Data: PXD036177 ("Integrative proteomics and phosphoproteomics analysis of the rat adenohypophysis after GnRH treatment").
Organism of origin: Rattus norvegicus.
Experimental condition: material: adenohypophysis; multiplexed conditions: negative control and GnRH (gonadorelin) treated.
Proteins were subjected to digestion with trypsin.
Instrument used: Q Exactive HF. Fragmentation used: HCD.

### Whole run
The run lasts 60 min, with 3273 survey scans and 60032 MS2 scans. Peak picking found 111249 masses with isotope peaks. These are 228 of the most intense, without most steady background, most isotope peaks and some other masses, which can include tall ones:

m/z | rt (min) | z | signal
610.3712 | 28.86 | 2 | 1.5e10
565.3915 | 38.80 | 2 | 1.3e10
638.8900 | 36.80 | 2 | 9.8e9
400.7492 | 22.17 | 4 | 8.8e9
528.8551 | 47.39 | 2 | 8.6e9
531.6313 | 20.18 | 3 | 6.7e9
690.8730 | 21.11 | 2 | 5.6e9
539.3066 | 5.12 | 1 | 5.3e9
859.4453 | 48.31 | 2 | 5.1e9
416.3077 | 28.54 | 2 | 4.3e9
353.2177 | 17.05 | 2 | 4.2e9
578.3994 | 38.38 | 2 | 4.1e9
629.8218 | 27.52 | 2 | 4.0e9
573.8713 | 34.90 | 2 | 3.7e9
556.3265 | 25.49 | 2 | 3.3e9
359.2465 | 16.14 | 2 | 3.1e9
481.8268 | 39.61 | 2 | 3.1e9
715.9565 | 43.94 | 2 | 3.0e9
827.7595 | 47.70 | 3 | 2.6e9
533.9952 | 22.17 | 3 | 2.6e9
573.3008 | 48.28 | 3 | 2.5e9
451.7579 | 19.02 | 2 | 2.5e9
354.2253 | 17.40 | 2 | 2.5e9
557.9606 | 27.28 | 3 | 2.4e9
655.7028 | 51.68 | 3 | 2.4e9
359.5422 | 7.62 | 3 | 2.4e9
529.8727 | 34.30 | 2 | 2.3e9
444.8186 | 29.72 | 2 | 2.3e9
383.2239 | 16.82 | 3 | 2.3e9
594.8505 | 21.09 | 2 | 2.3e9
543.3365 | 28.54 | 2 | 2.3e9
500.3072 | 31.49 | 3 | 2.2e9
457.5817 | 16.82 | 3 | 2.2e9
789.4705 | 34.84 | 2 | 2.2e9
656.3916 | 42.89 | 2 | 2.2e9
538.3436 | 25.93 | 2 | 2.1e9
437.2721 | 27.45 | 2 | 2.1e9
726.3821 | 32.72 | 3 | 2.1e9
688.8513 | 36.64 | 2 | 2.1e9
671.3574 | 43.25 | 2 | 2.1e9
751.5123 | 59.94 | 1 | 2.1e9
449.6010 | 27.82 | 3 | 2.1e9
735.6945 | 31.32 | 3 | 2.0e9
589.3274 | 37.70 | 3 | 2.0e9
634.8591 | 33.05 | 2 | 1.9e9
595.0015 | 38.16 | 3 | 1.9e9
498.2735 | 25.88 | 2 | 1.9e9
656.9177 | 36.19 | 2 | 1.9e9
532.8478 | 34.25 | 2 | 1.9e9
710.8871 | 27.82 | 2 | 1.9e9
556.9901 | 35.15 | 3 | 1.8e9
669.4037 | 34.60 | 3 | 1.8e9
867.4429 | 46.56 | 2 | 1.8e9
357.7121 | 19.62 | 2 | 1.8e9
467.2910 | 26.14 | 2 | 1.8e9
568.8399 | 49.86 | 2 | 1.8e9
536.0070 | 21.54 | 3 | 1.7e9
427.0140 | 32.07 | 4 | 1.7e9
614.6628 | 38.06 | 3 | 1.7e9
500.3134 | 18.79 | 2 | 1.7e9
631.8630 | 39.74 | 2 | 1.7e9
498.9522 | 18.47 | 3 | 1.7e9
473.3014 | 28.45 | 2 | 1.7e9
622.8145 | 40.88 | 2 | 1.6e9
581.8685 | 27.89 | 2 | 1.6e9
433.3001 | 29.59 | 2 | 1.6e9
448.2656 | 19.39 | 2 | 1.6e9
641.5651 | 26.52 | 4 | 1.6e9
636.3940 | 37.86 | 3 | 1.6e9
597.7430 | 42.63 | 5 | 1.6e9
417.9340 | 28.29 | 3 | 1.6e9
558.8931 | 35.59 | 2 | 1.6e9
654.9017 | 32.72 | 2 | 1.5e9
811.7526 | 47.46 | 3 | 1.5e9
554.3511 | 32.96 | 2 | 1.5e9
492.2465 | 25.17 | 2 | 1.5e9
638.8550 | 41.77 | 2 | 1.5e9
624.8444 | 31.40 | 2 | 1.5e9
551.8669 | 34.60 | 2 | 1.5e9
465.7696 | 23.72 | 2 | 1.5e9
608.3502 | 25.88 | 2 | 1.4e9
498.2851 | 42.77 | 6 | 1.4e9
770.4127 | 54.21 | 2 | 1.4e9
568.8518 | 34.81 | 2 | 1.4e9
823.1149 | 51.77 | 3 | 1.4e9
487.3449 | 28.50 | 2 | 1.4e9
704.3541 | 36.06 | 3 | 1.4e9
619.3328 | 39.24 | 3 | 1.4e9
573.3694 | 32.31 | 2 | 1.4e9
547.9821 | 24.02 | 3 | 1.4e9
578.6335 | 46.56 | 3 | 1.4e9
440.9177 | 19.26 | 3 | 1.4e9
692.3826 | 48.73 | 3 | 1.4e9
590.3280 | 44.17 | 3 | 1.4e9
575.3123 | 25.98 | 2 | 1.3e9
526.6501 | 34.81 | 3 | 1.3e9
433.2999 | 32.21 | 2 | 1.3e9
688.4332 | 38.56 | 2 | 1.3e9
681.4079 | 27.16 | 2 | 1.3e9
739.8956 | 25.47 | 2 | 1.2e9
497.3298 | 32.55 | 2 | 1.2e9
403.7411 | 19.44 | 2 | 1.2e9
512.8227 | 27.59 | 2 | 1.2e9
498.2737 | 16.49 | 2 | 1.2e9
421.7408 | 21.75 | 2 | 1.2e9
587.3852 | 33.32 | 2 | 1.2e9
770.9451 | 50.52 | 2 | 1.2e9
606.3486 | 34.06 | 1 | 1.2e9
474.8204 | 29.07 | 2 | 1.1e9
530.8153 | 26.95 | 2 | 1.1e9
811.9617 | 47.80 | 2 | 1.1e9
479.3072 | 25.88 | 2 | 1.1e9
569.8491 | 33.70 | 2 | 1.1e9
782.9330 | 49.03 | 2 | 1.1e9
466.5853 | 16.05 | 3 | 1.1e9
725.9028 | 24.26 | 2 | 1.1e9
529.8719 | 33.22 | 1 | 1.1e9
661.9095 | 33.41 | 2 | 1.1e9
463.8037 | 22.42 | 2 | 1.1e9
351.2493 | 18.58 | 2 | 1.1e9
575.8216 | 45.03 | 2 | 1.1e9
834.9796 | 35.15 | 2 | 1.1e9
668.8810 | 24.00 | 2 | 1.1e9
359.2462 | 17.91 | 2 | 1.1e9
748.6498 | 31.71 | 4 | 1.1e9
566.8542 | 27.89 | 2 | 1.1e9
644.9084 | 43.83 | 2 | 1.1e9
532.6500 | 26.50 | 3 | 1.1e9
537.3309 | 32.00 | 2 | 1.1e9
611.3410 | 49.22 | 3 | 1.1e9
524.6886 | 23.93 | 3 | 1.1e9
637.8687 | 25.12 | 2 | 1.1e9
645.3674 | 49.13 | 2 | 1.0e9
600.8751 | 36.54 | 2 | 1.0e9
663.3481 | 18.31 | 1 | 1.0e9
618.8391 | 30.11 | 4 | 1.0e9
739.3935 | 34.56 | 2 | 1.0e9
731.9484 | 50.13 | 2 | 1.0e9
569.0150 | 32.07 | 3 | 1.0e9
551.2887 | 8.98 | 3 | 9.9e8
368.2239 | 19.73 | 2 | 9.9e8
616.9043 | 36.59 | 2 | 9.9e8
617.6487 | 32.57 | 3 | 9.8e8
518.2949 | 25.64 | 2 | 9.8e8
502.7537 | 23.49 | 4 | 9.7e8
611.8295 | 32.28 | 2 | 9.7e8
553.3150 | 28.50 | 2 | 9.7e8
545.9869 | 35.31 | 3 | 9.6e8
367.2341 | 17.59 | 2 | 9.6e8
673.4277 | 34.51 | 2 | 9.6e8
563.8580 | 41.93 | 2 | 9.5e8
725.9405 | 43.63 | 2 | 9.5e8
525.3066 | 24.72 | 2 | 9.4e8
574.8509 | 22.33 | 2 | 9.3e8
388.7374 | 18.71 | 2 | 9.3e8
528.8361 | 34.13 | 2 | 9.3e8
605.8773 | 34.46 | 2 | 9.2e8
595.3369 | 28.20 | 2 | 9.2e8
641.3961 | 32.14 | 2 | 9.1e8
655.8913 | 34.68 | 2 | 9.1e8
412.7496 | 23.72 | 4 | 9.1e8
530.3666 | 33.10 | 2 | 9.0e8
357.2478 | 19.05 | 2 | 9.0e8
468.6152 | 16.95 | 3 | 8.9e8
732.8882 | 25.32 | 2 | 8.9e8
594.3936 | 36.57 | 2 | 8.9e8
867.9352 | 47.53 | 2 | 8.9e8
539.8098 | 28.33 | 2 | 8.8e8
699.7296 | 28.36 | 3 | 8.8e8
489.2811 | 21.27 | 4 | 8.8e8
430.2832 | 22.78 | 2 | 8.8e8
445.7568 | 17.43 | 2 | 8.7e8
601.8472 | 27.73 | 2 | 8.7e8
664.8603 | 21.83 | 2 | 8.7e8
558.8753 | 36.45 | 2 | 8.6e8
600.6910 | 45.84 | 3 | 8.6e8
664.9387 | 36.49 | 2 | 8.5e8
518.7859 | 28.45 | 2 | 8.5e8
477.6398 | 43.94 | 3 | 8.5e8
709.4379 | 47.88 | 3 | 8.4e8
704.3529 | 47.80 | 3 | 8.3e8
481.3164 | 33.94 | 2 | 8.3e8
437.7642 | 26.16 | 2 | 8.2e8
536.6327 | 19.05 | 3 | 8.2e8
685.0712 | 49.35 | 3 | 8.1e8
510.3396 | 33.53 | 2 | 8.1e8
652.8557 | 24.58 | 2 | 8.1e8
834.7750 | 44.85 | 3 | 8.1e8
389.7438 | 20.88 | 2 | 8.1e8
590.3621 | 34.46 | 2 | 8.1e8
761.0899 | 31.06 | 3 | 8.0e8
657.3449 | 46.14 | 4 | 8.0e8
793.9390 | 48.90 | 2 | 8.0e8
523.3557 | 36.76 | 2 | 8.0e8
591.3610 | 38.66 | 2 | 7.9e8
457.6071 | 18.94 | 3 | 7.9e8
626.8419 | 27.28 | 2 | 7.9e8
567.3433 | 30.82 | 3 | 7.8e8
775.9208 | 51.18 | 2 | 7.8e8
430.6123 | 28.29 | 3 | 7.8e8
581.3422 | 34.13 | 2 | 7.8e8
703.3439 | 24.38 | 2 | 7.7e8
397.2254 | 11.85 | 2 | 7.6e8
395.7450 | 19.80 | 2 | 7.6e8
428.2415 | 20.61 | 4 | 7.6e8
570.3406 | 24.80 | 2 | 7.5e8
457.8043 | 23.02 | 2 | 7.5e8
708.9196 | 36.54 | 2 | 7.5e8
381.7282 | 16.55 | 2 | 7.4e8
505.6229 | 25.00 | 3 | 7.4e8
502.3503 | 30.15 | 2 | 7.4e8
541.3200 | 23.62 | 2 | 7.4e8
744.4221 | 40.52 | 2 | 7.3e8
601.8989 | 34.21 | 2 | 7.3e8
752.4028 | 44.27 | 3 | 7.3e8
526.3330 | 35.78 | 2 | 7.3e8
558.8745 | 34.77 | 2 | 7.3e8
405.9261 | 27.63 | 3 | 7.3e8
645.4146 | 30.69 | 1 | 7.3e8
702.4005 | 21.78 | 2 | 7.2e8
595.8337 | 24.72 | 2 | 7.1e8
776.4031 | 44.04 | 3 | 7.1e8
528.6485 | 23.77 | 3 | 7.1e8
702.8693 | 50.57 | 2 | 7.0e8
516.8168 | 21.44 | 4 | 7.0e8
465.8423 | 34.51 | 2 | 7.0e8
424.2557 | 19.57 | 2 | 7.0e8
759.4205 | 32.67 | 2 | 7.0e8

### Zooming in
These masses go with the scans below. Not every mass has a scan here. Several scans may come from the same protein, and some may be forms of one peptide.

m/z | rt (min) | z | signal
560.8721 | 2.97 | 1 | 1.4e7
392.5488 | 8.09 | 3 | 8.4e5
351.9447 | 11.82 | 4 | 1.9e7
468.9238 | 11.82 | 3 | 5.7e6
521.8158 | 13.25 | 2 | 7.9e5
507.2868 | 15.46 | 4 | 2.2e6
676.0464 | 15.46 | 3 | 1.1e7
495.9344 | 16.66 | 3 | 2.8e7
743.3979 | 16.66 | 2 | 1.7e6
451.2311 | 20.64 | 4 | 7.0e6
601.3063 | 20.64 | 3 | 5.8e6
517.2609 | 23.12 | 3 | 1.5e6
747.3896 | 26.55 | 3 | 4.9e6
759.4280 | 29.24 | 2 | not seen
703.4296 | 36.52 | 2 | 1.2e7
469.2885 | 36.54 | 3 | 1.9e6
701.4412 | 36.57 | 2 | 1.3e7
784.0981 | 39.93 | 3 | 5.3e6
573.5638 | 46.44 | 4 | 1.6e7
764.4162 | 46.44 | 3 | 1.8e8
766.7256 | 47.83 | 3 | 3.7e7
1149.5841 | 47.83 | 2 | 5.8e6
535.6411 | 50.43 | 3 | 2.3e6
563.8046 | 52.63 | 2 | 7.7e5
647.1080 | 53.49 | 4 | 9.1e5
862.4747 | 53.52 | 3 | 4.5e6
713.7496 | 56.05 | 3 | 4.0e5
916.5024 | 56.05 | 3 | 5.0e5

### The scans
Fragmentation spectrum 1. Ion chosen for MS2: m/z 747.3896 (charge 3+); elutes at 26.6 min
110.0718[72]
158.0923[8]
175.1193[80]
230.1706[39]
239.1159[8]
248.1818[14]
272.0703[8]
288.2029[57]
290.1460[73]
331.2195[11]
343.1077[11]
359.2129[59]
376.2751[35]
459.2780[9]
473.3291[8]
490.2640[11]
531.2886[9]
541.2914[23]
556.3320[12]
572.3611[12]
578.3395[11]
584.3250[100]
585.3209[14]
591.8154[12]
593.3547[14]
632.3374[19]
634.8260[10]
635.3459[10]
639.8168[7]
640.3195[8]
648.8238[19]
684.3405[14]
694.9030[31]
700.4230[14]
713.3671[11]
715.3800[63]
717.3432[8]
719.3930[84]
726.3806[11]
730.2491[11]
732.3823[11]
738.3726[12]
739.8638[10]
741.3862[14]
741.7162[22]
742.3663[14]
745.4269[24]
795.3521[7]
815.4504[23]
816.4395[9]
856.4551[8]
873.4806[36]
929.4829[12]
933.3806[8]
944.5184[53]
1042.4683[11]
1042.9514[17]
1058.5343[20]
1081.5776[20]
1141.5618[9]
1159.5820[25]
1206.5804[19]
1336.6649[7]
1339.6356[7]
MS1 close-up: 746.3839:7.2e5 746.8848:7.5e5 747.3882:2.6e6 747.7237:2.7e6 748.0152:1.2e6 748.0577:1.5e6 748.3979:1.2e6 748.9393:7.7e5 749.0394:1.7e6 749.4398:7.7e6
Assignments: immonium H at 110.0718 | y1-NH3 at 158.0923 | y1 at 175.1193 | cleaved tag at 230.1706 | internal-TH at 239.1159 | b1 at 331.2195 | b2 at 459.2780 | y4 at 531.2886 | y9++ at 541.2914 | b3 at 572.3611 | y10++ at 591.8154 | y5 at 632.3374 | b9-H2O++ at 639.8168 | b9-H2O++ M+1 at 640.3195 | b9++ at 648.8238 | b10++ at 684.3405 | b4 at 700.4230 | b11-NH3++ at 739.8638 | parent-H2O+++ at 741.3862 | parent-NH3+++ at 741.7162 | y6 at 745.4269 | b5 at 815.4504 | y7-NH3 at 856.4551 | y7 at 873.4806 | b6 at 929.4829 | y8 at 944.5184 | b7 at 1058.5343 | y9 at 1081.5776 | b8-H2O at 1141.5618 | b8 at 1159.5820
Assignment: (+229.16)-TQLQDNETHAQLTNLER
Assignment confidence: 0.99
Protein: Intraflagellar transport 74 homolog (Chlamydomonas) (Ift74, F7FIM8)

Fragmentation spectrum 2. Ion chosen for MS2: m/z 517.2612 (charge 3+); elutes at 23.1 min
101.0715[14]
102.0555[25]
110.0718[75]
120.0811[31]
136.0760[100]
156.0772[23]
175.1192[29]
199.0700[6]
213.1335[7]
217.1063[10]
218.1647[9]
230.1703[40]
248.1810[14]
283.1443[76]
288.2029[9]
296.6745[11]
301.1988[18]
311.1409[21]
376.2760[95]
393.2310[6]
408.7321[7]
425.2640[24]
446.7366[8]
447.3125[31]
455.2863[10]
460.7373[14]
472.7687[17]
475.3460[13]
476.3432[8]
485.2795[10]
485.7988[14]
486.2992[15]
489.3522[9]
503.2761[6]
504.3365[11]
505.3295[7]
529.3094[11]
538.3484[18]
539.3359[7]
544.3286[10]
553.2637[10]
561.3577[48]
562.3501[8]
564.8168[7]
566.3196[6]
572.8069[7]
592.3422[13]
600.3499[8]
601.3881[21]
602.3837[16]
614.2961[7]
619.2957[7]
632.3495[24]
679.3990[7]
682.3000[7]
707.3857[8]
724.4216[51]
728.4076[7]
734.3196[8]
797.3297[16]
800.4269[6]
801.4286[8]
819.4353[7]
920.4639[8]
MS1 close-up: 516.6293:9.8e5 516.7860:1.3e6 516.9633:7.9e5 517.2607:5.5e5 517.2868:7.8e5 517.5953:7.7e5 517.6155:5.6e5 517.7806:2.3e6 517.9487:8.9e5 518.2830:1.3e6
Assignments: immonium Q at 101.0715 | immonium E at 102.0555 | immonium H at 110.0718 | immonium Y at 136.0760 | y1 at 175.1192 | y3++ at 213.1335 | cleaved tag at 230.1703 | y2 at 288.2029 | b1 at 393.2310 | y3 at 425.2640 | y4 at 538.3484 | b2 at 553.2637 | b3 at 682.3000 | b4 at 797.3297
Assignment: (+229.16)-YC(+57.02)EDSQIHLR
Assignment confidence: 0.99
Protein: PMS1 homolog 1, mismatch repair system component (Pms1, D4A651)

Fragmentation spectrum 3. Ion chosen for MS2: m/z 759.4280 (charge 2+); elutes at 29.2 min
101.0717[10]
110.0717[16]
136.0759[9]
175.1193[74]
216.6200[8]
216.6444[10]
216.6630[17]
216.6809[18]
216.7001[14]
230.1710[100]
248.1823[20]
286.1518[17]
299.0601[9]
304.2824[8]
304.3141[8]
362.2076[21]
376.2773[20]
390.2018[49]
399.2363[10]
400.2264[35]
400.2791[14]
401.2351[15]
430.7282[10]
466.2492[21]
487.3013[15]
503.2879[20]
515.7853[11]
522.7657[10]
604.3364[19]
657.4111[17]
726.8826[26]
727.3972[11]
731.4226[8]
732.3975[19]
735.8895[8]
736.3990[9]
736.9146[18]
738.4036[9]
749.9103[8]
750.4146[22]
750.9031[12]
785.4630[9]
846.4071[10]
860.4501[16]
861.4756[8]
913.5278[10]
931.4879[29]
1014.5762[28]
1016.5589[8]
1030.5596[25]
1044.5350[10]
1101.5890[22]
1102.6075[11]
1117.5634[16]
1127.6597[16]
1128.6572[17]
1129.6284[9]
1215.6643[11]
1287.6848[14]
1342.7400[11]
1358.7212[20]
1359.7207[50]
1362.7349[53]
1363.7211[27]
Assignments: immonium Q at 101.0717 | y1 at 175.1193 | cleaved tag at 230.1710 | y2-NH3 at 286.1518 | a1 at 362.2076 | b1 at 390.2018 | y3-NH3 at 399.2363 | y4 at 487.3013 | b2 at 503.2879 | b3 at 604.3364 | y6 at 657.4111 | b4 at 732.3975 | parent-NH3++ at 750.4146 | y7 at 785.4630 | b5 at 860.4501 | y8 at 913.5278 | b6 at 931.4879 | y9 at 1014.5762 | b7 at 1030.5596 | b8 at 1101.5890 | y10 at 1127.6597 | y10 M+1 at 1128.6572 | b10 at 1342.7400
Assignment: (+229.16)-C(+57.02)LTQQAVALQR selected as M+1
Assignment confidence: 0.90
Next best: (+229.16)-C(+57.02)LHIYSVLGAR (prob. 0.05)
More than one peptide fits the precursor and some of the fragments.

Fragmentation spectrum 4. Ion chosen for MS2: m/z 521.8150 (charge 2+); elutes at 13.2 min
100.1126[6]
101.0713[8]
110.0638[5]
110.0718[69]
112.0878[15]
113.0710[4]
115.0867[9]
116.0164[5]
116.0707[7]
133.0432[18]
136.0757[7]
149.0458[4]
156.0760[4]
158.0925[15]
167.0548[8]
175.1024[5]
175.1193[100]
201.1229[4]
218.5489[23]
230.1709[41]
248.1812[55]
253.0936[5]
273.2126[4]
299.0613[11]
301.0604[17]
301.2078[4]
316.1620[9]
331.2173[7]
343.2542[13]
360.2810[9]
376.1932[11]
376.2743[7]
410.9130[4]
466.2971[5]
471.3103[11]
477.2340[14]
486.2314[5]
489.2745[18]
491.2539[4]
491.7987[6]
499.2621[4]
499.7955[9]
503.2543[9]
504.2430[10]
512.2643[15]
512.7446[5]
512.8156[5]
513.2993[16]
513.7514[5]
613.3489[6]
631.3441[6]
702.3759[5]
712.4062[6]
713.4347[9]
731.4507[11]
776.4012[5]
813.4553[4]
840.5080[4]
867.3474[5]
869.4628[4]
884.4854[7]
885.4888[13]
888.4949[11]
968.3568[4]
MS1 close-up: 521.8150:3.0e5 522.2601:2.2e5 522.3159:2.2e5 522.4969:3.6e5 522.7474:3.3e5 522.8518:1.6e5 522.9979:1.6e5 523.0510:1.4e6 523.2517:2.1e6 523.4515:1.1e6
Assignments: immonium H at 110.0718 | immonium R-NH3 at 112.0878 | y1-NH3 at 158.0925 | y1 at 175.1193 | cleaved tag at 230.1709 | b1 at 331.2173 | parent-H2O++ at 512.8156 | parent-NH3++ at 513.2993 | y5 at 613.3489 | y6 at 712.4062 | b5-H2O at 713.4347 | b5 at 731.4507
Assignment: (+229.16)-TVLSTHR
Assignment confidence: 0.55
Next best: anything else (prob. 0.45)
Protein: Intraflagellar transport 74 homolog (Chlamydomonas) (Ift74, F7FIM8), if the peptide is right

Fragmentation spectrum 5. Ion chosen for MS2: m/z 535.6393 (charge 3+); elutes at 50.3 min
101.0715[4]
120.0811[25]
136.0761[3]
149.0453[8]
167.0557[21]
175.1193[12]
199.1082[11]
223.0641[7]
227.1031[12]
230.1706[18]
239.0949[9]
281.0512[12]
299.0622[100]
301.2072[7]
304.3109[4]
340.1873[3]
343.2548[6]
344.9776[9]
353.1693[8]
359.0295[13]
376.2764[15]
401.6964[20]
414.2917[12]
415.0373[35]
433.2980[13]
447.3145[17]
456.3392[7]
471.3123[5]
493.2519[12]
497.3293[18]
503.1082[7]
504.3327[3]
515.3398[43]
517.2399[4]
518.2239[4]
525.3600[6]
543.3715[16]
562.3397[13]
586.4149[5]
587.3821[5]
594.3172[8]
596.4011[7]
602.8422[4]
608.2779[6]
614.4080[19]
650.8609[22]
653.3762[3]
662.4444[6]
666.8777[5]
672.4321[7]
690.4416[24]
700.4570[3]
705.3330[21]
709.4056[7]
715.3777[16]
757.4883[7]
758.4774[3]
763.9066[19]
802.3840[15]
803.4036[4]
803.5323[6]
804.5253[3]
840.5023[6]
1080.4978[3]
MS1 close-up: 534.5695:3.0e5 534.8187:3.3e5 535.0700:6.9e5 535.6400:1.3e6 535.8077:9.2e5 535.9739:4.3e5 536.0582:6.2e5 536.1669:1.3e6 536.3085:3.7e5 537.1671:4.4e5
Assignments: immonium F at 120.0811 | y1 at 175.1193 | cleaved tag at 230.1706 | b1 at 343.2548 | y6++ at 353.1693 | y7++ at 401.6964 | b2 at 456.3392 | y4 at 493.2519 | b3-H2O at 525.3600 | b3 at 543.3715 | y5 at 608.2779 | a4 at 662.4444 | b4-H2O at 672.4321 | b4 at 690.4416 | y6 at 705.3330 | y7 at 802.3840
Assignment: (+229.16)-ILSFIPPDGNFR
Assignment confidence: 0.99
Protein: AP-3 complex subunit mu-2 (Ap3m2, P53678)

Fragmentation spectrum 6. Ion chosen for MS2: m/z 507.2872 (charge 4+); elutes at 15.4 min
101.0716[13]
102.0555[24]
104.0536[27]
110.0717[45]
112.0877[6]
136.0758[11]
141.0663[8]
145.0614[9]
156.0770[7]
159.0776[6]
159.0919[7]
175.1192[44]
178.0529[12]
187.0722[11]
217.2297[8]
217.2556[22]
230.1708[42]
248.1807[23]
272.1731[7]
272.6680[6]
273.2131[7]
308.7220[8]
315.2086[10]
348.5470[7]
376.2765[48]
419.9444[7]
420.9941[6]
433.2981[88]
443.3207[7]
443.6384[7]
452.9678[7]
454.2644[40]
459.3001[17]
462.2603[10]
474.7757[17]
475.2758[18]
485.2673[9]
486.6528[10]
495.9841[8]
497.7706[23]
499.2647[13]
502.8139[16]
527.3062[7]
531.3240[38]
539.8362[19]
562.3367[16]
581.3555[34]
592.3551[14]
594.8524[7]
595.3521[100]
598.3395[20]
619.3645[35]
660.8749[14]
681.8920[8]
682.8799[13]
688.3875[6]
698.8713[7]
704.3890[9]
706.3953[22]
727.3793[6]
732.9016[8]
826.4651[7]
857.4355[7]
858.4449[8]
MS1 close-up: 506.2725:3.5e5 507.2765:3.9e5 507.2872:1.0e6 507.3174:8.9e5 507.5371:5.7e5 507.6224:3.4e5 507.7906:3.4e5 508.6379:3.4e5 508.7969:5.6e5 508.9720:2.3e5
Assignments: immonium Q at 101.0716 | immonium E at 102.0555 | immonium M at 104.0536 | cleaved tag at 230.1708 | y3-H2O++ at 272.6680 | y1 at 376.2765 | y2 at 433.2981 | b4++ at 459.3001 | b5++ at 502.8139 | b6++ at 531.3240 | y3 at 562.3367 | b7++ at 595.3521 | y4 at 619.3645 | b8++ at 660.8749 | y5-H2O at 688.3875 | b9++ at 704.3890 | y5 at 706.3953 | b10++ at 732.9016
Assignment: (+229.16)-K(+229.16)TTQSGQMSGEGK(+229.16)
Assignment confidence: 0.99
Protein: Cleavage and polyadenylation specificity factor subunit 6 (Cpsf6, A6IGS9)
Further peaks fit a co-eluting peptide: (+229.16)-APEAPPHSEK(+229.16), 3+, precursor 507.62. Ions: b3 at 527.3062 | y3 at 592.3551 | b4 at 598.3395 | y5 at 826.4651

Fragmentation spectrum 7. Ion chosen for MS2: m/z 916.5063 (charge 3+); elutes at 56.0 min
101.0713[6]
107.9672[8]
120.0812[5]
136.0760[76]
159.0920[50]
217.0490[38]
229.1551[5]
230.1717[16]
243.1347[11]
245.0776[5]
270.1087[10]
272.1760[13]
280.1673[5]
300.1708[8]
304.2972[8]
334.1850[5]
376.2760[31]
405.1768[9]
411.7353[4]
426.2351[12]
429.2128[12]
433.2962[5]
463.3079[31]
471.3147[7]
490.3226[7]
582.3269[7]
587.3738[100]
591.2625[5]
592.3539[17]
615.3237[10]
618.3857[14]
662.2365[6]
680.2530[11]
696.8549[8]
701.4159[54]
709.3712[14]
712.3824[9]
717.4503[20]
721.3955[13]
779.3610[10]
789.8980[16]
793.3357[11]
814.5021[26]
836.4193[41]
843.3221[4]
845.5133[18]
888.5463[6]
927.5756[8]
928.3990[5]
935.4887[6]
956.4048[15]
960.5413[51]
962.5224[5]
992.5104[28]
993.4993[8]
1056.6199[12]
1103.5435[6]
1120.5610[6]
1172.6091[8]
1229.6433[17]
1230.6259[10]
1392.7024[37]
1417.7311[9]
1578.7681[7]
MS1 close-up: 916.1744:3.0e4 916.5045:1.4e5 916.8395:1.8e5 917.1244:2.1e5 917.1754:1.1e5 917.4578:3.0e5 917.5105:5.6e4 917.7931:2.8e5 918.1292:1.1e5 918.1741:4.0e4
Assignments: immonium Q at 101.0713 | immonium F at 120.0812 | immonium Y at 136.0760 | immonium W at 159.0920 | cleaved tag at 230.1717 | internal-IE at 243.1347 | internal-PDG at 270.1087 | internal-WI-CO at 272.1760 | internal-WI at 300.1708 | y1 at 376.2760 | internal-WIE at 429.2128 | b3 at 471.3147 | y2 at 490.3226 | y3 at 587.3738 | b4 at 618.3857 | y4 at 701.4159 | b5 at 717.4503 | y5 at 814.5021 | b6 at 845.5133 | y6 at 927.5756 | b7 at 960.5413 | y7 at 1056.6199 | b9 at 1172.6091 | b10 at 1229.6433 | b11 at 1392.7024 | b12 at 1578.7681
Assignment: (+229.16)-GLAFVQDPDGYWIEILNPNK(+229.16)
Assignment confidence: 0.90
Protein: Lactoylglutathione lyase (Glo1, Q6P7Q4)

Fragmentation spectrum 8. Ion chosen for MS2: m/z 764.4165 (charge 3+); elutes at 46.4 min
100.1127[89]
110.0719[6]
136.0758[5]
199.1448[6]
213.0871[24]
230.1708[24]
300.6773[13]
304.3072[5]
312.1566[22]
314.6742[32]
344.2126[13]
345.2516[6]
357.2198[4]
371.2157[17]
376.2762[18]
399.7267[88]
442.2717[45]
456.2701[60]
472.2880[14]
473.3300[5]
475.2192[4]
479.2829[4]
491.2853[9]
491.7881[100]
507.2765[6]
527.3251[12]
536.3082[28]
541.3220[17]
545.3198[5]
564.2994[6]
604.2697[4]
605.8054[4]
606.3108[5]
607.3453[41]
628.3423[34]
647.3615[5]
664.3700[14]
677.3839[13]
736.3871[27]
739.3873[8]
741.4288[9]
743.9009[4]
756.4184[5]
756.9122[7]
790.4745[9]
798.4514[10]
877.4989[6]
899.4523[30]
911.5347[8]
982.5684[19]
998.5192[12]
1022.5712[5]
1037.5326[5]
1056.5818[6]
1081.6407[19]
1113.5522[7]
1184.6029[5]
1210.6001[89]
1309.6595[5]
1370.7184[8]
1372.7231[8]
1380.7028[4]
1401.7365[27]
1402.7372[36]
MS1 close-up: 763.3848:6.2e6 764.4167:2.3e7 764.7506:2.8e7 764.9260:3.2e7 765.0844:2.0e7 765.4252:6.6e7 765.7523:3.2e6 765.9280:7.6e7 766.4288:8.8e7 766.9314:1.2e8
Assignments: immonium H at 110.0719 | immonium Y at 136.0758 | internal-PD at 213.0871 | cleaved tag at 230.1708 | internal-VPD at 312.1566 | b4++ at 314.6742 | b5++ at 371.2157 | y1 at 376.2762 | b6++ at 399.7267 | b7++ at 456.2701 | internal-PDVY at 475.2192 | b3 at 491.2853 | b8++ at 491.7881 | y2 at 536.3082 | b9++ at 541.3220 | y8++ at 605.8054 | y8++ M+1 at 606.3108 | y3 at 607.3453 | b4 at 628.3423 | b11++ at 647.3615 | y4 at 736.3871 | b5 at 741.4288 | b6 at 798.4514 | y5 at 899.4523 | b7 at 911.5347 | b8 at 982.5684 | y6 at 998.5192 | b9 at 1081.6407 | y7 at 1113.5522 | y8 at 1210.6001 | y9 at 1309.6595 | y10 at 1380.7028
Assignment: (+229.16)-GFGHIGIAVPDVYEAC(+57.02)K(+229.16)
Assignment confidence: 0.99
Protein: Lactoylglutathione lyase (Glo1, Q6P7Q4)

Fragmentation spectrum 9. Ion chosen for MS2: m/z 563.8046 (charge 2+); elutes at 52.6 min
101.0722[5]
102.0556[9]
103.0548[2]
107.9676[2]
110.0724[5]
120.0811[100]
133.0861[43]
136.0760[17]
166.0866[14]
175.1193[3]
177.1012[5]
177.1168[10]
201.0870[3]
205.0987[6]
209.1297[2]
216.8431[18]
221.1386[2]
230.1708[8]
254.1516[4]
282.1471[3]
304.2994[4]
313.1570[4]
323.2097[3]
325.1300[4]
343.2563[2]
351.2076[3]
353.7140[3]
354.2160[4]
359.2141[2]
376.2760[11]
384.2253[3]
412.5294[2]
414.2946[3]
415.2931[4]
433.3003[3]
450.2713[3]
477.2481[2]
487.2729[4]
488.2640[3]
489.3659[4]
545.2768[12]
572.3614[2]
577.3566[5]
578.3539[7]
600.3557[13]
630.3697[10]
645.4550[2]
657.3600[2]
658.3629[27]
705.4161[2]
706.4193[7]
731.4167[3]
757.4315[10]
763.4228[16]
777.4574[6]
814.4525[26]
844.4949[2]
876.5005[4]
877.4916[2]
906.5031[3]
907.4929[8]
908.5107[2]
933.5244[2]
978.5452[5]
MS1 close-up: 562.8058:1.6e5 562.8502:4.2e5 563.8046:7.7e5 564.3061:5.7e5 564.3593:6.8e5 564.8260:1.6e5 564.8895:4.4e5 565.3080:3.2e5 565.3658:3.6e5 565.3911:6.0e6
Assignments: immonium E at 102.0556 | immonium F at 120.0811 | y1 at 166.0866 | cleaved tag at 230.1708 | y2 at 313.1570 | b1 at 359.2141 | b3 at 545.2768 | a4 at 630.3697 | b4 at 658.3629 | b5 at 757.4315 | b6 at 814.4525
Assignment: (+229.16)-EEGIVGFF
Assignment confidence: 0.99
Protein: Mitochondrial carrier 2 (Mtch2, A0A8I6AK45)

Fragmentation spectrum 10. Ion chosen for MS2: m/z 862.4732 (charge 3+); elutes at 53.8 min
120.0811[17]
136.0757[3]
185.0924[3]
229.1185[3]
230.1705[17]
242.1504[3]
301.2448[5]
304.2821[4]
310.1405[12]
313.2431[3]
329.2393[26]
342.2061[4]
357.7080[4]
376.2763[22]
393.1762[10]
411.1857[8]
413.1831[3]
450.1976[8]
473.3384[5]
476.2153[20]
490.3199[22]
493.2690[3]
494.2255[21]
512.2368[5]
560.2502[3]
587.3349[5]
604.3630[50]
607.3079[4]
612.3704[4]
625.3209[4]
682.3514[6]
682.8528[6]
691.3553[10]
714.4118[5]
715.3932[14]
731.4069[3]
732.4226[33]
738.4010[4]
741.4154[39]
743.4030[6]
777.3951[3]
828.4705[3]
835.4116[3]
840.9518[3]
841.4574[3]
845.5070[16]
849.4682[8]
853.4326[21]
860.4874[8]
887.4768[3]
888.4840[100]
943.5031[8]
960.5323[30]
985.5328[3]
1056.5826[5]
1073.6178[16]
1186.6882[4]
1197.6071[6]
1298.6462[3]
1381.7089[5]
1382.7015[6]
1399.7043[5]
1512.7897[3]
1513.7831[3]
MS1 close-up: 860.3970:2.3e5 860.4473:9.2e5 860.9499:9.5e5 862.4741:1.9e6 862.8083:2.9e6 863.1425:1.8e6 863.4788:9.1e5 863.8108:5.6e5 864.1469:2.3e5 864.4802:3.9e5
Assignments: immonium F at 120.0811 | internal-LD at 229.1185 | cleaved tag at 230.1705 | internal-LQ at 242.1504 | a1 at 301.2448 | internal-PPD at 310.1405 | b1 at 329.2393 | y1 at 376.2763 | internal-PPDT at 411.1857 | internal-PWE at 413.1831 | y2 at 490.3199 | internal-PPDTT at 512.2368 | internal-PWEF at 560.2502 | y3-NH3 at 587.3349 | y3 at 604.3630 | b3 at 612.3704 | internal-PPDTTL at 625.3209 | y4-H2O at 714.4118 | y4-NH3 at 715.3932 | y4 at 732.4226 | b4 at 741.4154 | y11-H2O++ at 743.4030 | y5-NH3 at 828.4705 | y13-NH3++ at 840.9518 | y13-NH3++ M+1 at 841.4574 | y5 at 845.5070 | y13++ at 849.4682 | a5 at 860.4874 | b5 at 888.4840 | y6-NH3 at 943.5031 | y6 at 960.5323 | b6 at 985.5328 | y7-NH3 at 1056.5826 | y7 at 1073.6178 | y8 at 1186.6882 | b8 at 1197.6071 | b10-H2O at 1381.7089 | b10-H2O M+1 at 1382.7015 | b10 at 1399.7043 | b11 at 1512.7897 | b11 M+1 at 1513.7831
Assignment: (+229.16)-VPWEFPPDTTLLDLQNNK(+229.16)
Assignment confidence: 0.99
Protein: Decorin (Dcn, Q01129)

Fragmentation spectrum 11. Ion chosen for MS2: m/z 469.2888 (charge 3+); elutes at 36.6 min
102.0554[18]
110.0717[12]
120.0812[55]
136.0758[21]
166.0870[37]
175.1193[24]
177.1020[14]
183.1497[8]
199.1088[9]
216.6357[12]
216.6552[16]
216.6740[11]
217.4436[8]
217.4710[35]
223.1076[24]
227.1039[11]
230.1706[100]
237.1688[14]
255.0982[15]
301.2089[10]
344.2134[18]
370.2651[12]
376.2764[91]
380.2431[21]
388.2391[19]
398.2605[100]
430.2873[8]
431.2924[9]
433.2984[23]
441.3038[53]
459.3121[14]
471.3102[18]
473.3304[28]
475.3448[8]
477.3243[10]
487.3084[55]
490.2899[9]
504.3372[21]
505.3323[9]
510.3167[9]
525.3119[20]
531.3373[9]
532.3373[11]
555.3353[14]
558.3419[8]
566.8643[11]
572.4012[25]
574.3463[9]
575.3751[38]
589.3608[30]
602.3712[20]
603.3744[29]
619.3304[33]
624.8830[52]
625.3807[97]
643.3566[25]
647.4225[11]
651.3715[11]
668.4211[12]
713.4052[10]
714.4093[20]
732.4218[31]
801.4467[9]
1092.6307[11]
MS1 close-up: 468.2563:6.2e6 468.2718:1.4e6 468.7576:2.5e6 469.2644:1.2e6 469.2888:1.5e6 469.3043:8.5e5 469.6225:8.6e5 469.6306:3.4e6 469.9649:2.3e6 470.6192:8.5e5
Assignments: immonium E at 102.0554 | cleaved tag at 230.1706 | y1 at 376.2764 | y2-NH3 at 487.3084 | b2 at 490.2899 | y2 at 504.3372 | b3-CH4SO at 555.3353 | y3-NH3 at 558.3419 | y3 at 575.3751 | b3 at 619.3304 | b4-CH4SO at 668.4211 | b4-H2O at 714.4093 | b4 at 732.4218
Assignment: (+229.16)-M(+15.99)LELVAQK(+229.16)
Assignment confidence: 0.99
Protein: UBX domain-containing protein 1 (Ubxn1, Q499N6)

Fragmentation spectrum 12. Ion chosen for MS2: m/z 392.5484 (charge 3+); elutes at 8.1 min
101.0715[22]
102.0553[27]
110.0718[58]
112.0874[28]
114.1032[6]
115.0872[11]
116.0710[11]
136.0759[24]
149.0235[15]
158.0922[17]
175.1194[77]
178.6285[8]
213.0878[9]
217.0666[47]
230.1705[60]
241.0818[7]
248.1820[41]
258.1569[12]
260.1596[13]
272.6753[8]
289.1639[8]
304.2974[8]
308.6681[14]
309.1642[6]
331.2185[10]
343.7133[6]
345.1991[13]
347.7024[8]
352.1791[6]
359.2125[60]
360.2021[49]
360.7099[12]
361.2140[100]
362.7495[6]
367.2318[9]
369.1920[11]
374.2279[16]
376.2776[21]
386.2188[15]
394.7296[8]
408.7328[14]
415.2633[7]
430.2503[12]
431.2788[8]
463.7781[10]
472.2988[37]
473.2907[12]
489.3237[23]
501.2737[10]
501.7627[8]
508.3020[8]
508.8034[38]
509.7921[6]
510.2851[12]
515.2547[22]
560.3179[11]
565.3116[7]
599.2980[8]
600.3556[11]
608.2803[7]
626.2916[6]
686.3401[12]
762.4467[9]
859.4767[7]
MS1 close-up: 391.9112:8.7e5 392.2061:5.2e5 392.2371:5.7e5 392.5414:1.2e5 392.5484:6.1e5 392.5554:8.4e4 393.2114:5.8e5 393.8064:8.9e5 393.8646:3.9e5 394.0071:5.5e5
Assignments: immonium R-NH3 at 112.0874 | y1-NH3 at 158.0922 | y1 at 175.1194 | cleaved tag at 230.1705 | y2 at 289.1639 | b3++ at 308.6681 | b1 at 345.1991 | b4++ at 352.1791 | y3 at 360.2021 | b5++ at 408.7328 | y4 at 473.2907 | b7++ at 501.2737 | y5 at 560.3179 | b3-NH3 at 599.2980 | b4-NH3 at 686.3401
Assignment: (+229.16)-DRDSIANR
Assignment confidence: 0.99
Protein: RING-type E3 ubiquitin transferase (Rnf6, A6K1D2)

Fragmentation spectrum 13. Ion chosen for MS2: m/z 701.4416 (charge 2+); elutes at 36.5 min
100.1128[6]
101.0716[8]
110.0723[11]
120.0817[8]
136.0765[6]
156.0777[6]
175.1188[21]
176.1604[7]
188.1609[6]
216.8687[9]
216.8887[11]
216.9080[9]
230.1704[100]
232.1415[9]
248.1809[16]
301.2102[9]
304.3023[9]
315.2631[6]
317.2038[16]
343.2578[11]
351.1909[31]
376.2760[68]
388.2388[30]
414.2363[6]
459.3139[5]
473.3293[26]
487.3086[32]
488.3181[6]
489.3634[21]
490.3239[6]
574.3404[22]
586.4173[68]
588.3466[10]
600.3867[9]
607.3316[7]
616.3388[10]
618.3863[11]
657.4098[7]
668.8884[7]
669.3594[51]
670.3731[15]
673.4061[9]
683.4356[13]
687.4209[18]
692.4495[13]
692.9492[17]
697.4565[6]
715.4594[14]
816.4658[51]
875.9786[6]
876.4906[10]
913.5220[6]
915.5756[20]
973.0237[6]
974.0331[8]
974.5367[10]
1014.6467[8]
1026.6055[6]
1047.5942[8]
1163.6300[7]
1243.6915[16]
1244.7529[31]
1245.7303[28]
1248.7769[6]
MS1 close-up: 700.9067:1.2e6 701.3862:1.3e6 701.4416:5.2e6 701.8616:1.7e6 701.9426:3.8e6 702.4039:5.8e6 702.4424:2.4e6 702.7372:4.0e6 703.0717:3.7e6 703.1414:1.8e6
Assignments: cleaved tag at 230.1704 | b1 at 317.2038 | y1 at 376.2760 | b2 at 388.2388 | a3 at 459.3139 | b3 at 487.3086 | y2 at 489.3634 | b4 at 574.3404 | y3 at 586.4173 | b5 at 687.4209 | y4-H2O at 697.4565 | y4 at 715.4594 | b6 at 816.4658 | b7 at 913.5220 | y6 at 915.5756 | y7 at 1014.6467 | b8 at 1026.6055
Assignment: (+229.16)-SAVSLEPIK(+229.16)
Assignment confidence: 0.99
Protein: Serine-threonine kinase receptor-associated protein (Strap, Q5XIG8)

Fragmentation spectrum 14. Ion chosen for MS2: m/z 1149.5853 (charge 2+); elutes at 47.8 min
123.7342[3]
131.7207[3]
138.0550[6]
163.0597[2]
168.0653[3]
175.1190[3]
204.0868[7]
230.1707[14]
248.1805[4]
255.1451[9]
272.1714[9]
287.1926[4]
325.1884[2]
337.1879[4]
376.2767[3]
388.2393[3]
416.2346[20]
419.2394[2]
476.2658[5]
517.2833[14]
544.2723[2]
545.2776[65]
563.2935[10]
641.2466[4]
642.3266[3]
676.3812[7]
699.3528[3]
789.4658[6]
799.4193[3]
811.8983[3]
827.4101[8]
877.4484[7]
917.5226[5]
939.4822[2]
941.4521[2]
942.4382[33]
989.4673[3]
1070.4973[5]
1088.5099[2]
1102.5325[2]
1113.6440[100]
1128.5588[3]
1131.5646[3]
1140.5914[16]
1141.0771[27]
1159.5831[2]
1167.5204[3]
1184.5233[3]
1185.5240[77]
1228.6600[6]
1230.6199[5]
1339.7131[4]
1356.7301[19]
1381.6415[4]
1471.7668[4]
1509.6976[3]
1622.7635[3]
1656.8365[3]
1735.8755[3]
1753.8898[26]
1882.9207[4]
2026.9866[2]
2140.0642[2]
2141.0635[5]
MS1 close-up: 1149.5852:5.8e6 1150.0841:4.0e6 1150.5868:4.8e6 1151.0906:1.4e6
Assignments: y1 at 175.1190 | cleaved tag at 230.1707 | y2-NH3 at 255.1451 | y2 at 272.1714 | b1 at 287.1926 | internal-PVQ at 325.1884 | a2 at 388.2393 | b2 at 416.2346 | y3 at 419.2394 | y4 at 476.2658 | a3 at 517.2833 | b3 at 545.2776 | y5 at 563.2935 | b4 at 642.3266 | y6 at 676.3812 | b5 at 699.3528 | y7 at 789.4658 | a6 at 799.4193 | b6 at 827.4101 | y16++ at 877.4484 | y8 at 917.5226 | b7 at 942.4382 | b8 at 1070.4973 | y10 at 1113.6440 | parent-NH3++ at 1141.0771 | b9-H2O at 1167.5204 | b9 at 1185.5240 | y11 at 1228.6600 | y12-NH3 at 1339.7131 | y12 at 1356.7301 | b11 at 1381.6415 | y13 at 1471.7668 | b12 at 1509.6976 | y15 at 1656.8365 | b14 at 1735.8755 | y16 at 1753.8898 | y17 at 1882.9207 | b17 at 2026.9866
Assignment: (+229.16)-GEEPGQDQDPVQLLSGFPR
Assignment confidence: 0.99
Protein: UBX domain-containing protein 1 (Ubxn1, Q499N6)

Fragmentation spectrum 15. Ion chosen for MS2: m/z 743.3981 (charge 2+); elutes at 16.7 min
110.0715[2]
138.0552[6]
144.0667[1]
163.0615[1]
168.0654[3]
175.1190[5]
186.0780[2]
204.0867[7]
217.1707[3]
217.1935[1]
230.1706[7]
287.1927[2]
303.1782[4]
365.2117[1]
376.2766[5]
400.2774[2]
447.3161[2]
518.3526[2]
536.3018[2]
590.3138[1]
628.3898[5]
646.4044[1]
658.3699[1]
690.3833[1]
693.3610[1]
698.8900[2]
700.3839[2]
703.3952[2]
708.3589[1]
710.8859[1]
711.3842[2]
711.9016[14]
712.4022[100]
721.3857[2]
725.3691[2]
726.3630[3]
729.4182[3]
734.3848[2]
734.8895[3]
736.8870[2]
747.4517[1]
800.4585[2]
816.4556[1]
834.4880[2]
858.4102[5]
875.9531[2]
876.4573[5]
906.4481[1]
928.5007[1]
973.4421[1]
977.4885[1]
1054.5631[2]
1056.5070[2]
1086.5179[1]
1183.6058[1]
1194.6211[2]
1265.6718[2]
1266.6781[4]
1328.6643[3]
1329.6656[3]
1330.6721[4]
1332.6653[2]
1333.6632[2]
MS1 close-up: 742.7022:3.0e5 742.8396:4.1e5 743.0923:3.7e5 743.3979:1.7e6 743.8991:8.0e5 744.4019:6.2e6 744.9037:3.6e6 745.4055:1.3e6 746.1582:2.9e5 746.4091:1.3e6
Assignments: immonium H at 110.0715 | y1 at 175.1190 | cleaved tag at 230.1706 | b1 at 287.1927 | y2 at 303.1782 | b2 at 400.2774 | b4 at 628.3898 | parent-H2O++ at 734.3848 | parent-NH3++ at 734.8895 | b6 at 816.4556 | y7 at 858.4102 | y8 at 973.4421 | b8 at 1054.5631 | y9 at 1086.5179 | b9 at 1183.6058
Assignment: (+229.16)-GIIDSTHTEQR
Assignment confidence: 0.90
Protein: Plasma membrane calcium-transporting ATPase 2 (Atp2b2, P11506)

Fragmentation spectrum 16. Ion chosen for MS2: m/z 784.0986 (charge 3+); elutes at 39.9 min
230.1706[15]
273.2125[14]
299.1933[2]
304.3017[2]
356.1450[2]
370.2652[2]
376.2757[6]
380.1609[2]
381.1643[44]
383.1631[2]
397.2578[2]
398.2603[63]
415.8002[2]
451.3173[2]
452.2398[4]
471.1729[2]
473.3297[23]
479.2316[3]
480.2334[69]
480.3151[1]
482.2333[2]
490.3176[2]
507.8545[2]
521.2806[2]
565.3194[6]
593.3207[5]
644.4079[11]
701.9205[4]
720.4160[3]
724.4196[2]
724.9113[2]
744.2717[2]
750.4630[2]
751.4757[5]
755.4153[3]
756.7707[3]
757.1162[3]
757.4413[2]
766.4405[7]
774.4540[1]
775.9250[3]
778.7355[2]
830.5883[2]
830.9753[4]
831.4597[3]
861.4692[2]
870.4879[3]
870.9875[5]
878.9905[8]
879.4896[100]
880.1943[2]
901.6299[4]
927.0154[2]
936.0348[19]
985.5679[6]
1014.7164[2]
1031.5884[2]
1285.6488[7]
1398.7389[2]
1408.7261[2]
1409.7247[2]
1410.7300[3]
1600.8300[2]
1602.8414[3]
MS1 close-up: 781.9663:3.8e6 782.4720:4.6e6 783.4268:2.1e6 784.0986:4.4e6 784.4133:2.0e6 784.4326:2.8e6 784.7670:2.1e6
Assignments: cleaved tag at 230.1706 | internal-PEE at 356.1450 | y1 at 376.2757 | b1 at 381.1643 | y3++ at 415.8002 | y4++ at 451.3173 | a2 at 452.2398 | internal-PEED at 471.1729 | y2 at 473.3297 | b2 at 480.2334 | y5++ at 507.8545 | a3 at 565.3194 | b3 at 593.3207 | y8++ at 644.4079 | y9++ at 701.9205 | y10-H2O++ at 757.4413 | y10++ at 766.4405 | y3 at 830.5883 | y11++ at 830.9753 | y12-H2O++ at 870.4879 | y12-NH3++ at 870.9875 | y12++ at 879.4896 | y4 at 901.6299 | y13-H2O++ at 927.0154 | y13++ at 936.0348 | y14++ at 985.5679 | y5 at 1014.7164
Assignment: (+229.16)-C(+47.98)VLPEEDSGELAK(+229.16)PK(+229.16)
Assignment confidence: 0.90
Protein: Serine-threonine kinase receptor-associated protein (Strap, Q5XIG8)

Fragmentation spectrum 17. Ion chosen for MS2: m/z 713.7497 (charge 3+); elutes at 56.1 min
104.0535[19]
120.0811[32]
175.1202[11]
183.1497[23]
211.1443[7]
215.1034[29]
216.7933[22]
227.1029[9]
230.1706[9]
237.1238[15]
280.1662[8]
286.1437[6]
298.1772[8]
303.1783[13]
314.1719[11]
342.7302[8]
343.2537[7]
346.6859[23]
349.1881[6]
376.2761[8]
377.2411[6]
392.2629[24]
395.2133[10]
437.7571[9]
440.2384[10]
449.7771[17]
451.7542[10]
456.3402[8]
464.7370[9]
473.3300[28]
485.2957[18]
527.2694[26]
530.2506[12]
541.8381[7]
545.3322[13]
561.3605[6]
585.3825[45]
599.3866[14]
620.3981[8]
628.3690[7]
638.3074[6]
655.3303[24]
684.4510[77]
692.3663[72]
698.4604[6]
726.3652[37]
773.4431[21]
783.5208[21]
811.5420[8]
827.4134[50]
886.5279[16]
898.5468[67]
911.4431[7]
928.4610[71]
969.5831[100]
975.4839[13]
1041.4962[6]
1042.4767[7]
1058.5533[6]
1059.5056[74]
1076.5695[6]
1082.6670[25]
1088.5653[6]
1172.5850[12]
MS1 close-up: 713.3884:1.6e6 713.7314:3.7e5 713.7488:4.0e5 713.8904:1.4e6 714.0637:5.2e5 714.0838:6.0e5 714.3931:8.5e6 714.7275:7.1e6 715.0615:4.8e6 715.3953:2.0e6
Assignments: immonium F at 120.0811 | y1 at 175.1202 | cleaved tag at 230.1706 | b1 at 343.2537 | b3 at 561.3605 | y5 at 599.3866 | y6 at 698.4604 | b5 at 773.4431 | y7 at 811.5420 | b6 at 886.5279
Assignment: (+229.16)-LAFPDLPESELVPLITR
Assignment confidence: 0.90
Protein: Arf-GAP with dual PH domain-containing protein 2 (Adap2, Q9JK15)
Further peaks fit a co-eluting peptide: (+229.16)-IIEVVDAIMTTAQSHQR, 3+, precursor 714.39. Ions: y2 at 303.1783 | y3 at 440.2384 | b2 at 456.3402 | y4 at 527.2694 | b3 at 585.3825 | y5 at 655.3303 | b4 at 684.4510 | y6 at 726.3652 | b5 at 783.5208 | y7 at 827.4134 | b6 at 898.5468 | y8 at 928.4610 | b7 at 969.5831 | y9 at 1059.5056 | b8 at 1082.6670 | y10 at 1172.5850

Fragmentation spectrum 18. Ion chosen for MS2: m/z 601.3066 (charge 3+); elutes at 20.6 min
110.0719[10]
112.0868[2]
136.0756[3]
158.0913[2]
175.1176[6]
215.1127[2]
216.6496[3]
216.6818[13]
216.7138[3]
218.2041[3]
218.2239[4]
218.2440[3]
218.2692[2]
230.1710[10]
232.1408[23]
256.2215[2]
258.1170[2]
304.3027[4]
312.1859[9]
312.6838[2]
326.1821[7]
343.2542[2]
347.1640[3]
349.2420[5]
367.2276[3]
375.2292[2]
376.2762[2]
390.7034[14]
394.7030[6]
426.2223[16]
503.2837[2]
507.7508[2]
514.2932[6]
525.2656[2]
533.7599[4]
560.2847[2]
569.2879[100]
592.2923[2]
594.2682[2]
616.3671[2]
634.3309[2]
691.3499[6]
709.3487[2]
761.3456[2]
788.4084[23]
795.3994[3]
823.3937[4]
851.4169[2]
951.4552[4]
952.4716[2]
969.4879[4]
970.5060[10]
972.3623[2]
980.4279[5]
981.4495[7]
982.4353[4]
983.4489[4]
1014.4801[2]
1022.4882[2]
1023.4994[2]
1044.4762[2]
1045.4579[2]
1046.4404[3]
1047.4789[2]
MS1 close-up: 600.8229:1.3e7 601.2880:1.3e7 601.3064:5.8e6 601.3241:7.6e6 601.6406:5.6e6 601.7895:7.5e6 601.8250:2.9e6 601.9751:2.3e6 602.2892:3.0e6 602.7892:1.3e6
Assignments: immonium H at 110.0719 | immonium R-NH3 at 112.0868 | immonium Y at 136.0756 | y1-NH3 at 158.0913 | y1 at 175.1176 | cleaved tag at 230.1710 | b3++ at 326.1821 | b1 at 367.2276 | y3 at 375.2292 | b4++ at 390.7034 | y7++ at 394.7030 | b5++ at 426.2223 | b6++ at 507.7508 | b2 at 514.2932 | y5 at 634.3309 | y6 at 691.3499 | y12-H2O++ at 709.3487 | y7 at 788.4084 | b5 at 851.4169 | y8 at 951.4552 | b6 at 1014.4801 | y9 at 1022.4882 | y9 M+1 at 1023.4994
Assignment: (+229.16)-HFHEAYPGC(+57.02)VVTR
Assignment confidence: 0.99
Protein: Osmosensitive cation channel TMEM63C (Tmem63c, D3ZNF5)

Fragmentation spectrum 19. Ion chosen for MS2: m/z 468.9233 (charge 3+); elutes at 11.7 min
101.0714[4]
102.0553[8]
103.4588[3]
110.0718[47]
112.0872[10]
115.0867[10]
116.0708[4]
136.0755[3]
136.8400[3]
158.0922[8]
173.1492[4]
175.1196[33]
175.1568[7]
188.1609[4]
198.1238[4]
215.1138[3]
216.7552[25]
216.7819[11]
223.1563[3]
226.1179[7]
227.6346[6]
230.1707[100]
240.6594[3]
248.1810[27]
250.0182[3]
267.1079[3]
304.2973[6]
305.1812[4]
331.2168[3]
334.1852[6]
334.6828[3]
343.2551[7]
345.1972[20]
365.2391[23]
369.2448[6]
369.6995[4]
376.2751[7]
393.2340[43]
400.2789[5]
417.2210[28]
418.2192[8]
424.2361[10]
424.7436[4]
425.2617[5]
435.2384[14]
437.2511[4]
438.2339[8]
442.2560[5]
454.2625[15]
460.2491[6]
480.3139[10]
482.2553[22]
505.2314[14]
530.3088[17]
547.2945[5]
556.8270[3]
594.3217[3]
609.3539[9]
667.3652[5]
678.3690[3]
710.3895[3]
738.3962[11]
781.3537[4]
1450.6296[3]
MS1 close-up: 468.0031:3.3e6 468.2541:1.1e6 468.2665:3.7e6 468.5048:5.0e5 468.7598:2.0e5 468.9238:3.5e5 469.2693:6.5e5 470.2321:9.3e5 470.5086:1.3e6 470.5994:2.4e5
Assignments: immonium E at 102.0553 | immonium H at 110.0718 | immonium R-NH3 at 112.0872 | y1-NH3 at 158.0922 | y1 at 175.1196 | y2-NH3 at 215.1138 | cleaved tag at 230.1707 | b2++ at 240.6594 | b3++ at 305.1812 | y6++ at 334.1852 | b1 at 343.2551 | b4++ at 369.6995 | y4 at 417.2210 | b5++ at 438.2339 | b2 at 480.3139 | y5 at 530.3088 | b3 at 609.3539 | y6 at 667.3652 | b4 at 738.3962
Assignment: (+229.16)-LHEEHINAGR
Assignment confidence: 0.99
Protein: Syntaxin-17 (Stx17, Q9Z158)

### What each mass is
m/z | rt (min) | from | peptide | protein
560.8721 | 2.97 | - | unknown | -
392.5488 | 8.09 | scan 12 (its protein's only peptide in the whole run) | (+229.16)-DRDSIANR | Rnf6 (rests on one peptide)
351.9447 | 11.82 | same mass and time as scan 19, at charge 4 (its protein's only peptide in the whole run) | (+229.16)-LHEEHINAGR | Stx17 (rests on one peptide)
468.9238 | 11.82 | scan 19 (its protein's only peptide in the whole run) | (+229.16)-LHEEHINAGR | Stx17 (rests on one peptide)
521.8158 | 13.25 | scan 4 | (+229.16)-TVLSTHR (uncertain) | Ift74, if the peptide is right
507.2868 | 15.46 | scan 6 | (+229.16)-K(+229.16)TTQSGQMSGEGK(+229.16) | Cpsf6
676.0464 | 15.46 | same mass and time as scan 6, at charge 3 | (+229.16)-K(+229.16)TTQSGQMSGEGK(+229.16) | Cpsf6
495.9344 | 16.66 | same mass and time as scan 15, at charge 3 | (+229.16)-GIIDSTHTEQR | Atp2b2
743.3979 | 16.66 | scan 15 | (+229.16)-GIIDSTHTEQR | Atp2b2
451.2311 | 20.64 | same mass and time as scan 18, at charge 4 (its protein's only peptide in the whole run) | (+229.16)-HFHEAYPGC(+57.02)VVTR | Tmem63c (rests on one peptide)
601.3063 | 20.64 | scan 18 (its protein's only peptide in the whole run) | (+229.16)-HFHEAYPGC(+57.02)VVTR | Tmem63c (rests on one peptide)
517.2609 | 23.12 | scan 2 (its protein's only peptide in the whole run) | (+229.16)-YC(+57.02)EDSQIHLR | Pms1 (rests on one peptide)
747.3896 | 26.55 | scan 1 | (+229.16)-TQLQDNETHAQLTNLER | Ift74
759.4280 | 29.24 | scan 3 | (+229.16)-C(+57.02)LTQQAVALQR selected as M+1 | -
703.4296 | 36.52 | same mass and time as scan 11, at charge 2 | (+229.16)-M(+15.99)LELVAQK(+229.16) | Ubxn1
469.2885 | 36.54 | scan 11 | (+229.16)-M(+15.99)LELVAQK(+229.16) | Ubxn1
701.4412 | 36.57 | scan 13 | (+229.16)-SAVSLEPIK(+229.16) | Strap
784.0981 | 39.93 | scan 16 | (+229.16)-C(+47.98)VLPEEDSGELAK(+229.16)PK(+229.16) | Strap
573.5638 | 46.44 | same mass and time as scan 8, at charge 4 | (+229.16)-GFGHIGIAVPDVYEAC(+57.02)K(+229.16) | Glo1
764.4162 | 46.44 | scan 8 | (+229.16)-GFGHIGIAVPDVYEAC(+57.02)K(+229.16) | Glo1
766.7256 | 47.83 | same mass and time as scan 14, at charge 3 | (+229.16)-GEEPGQDQDPVQLLSGFPR | Ubxn1
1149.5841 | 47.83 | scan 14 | (+229.16)-GEEPGQDQDPVQLLSGFPR | Ubxn1
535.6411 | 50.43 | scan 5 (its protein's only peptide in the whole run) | (+229.16)-ILSFIPPDGNFR | Ap3m2 (rests on one peptide)
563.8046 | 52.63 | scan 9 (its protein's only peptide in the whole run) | (+229.16)-EEGIVGFF | Mtch2 (rests on one peptide)
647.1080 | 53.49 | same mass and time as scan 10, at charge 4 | (+229.16)-VPWEFPPDTTLLDLQNNK(+229.16) | Dcn
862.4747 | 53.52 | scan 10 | (+229.16)-VPWEFPPDTTLLDLQNNK(+229.16) | Dcn
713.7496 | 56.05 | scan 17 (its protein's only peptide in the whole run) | (+229.16)-LAFPDLPESELVPLITR | Adap2 (rests on one peptide)
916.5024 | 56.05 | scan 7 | (+229.16)-GLAFVQDPDGYWIEILNPNK(+229.16) | Glo1

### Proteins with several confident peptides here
- Scans 7 and 8: 2 peptides of Lactoylglutathione lyase (Glo1, Q6P7Q4). These scans cover residues 124-140 and 160-179 of its 184 residues.
- Scans 11 and 14: 2 peptides of UBX domain-containing protein 1 (Ubxn1, Q499N6). These scans cover residues 98-105 and 248-266 of its 297 residues.
- Scans 13 and 16: 2 peptides of Serine-threonine kinase receptor-associated protein (Strap, Q5XIG8). These scans cover residues 210-218 and 305-319 of its 350 residues.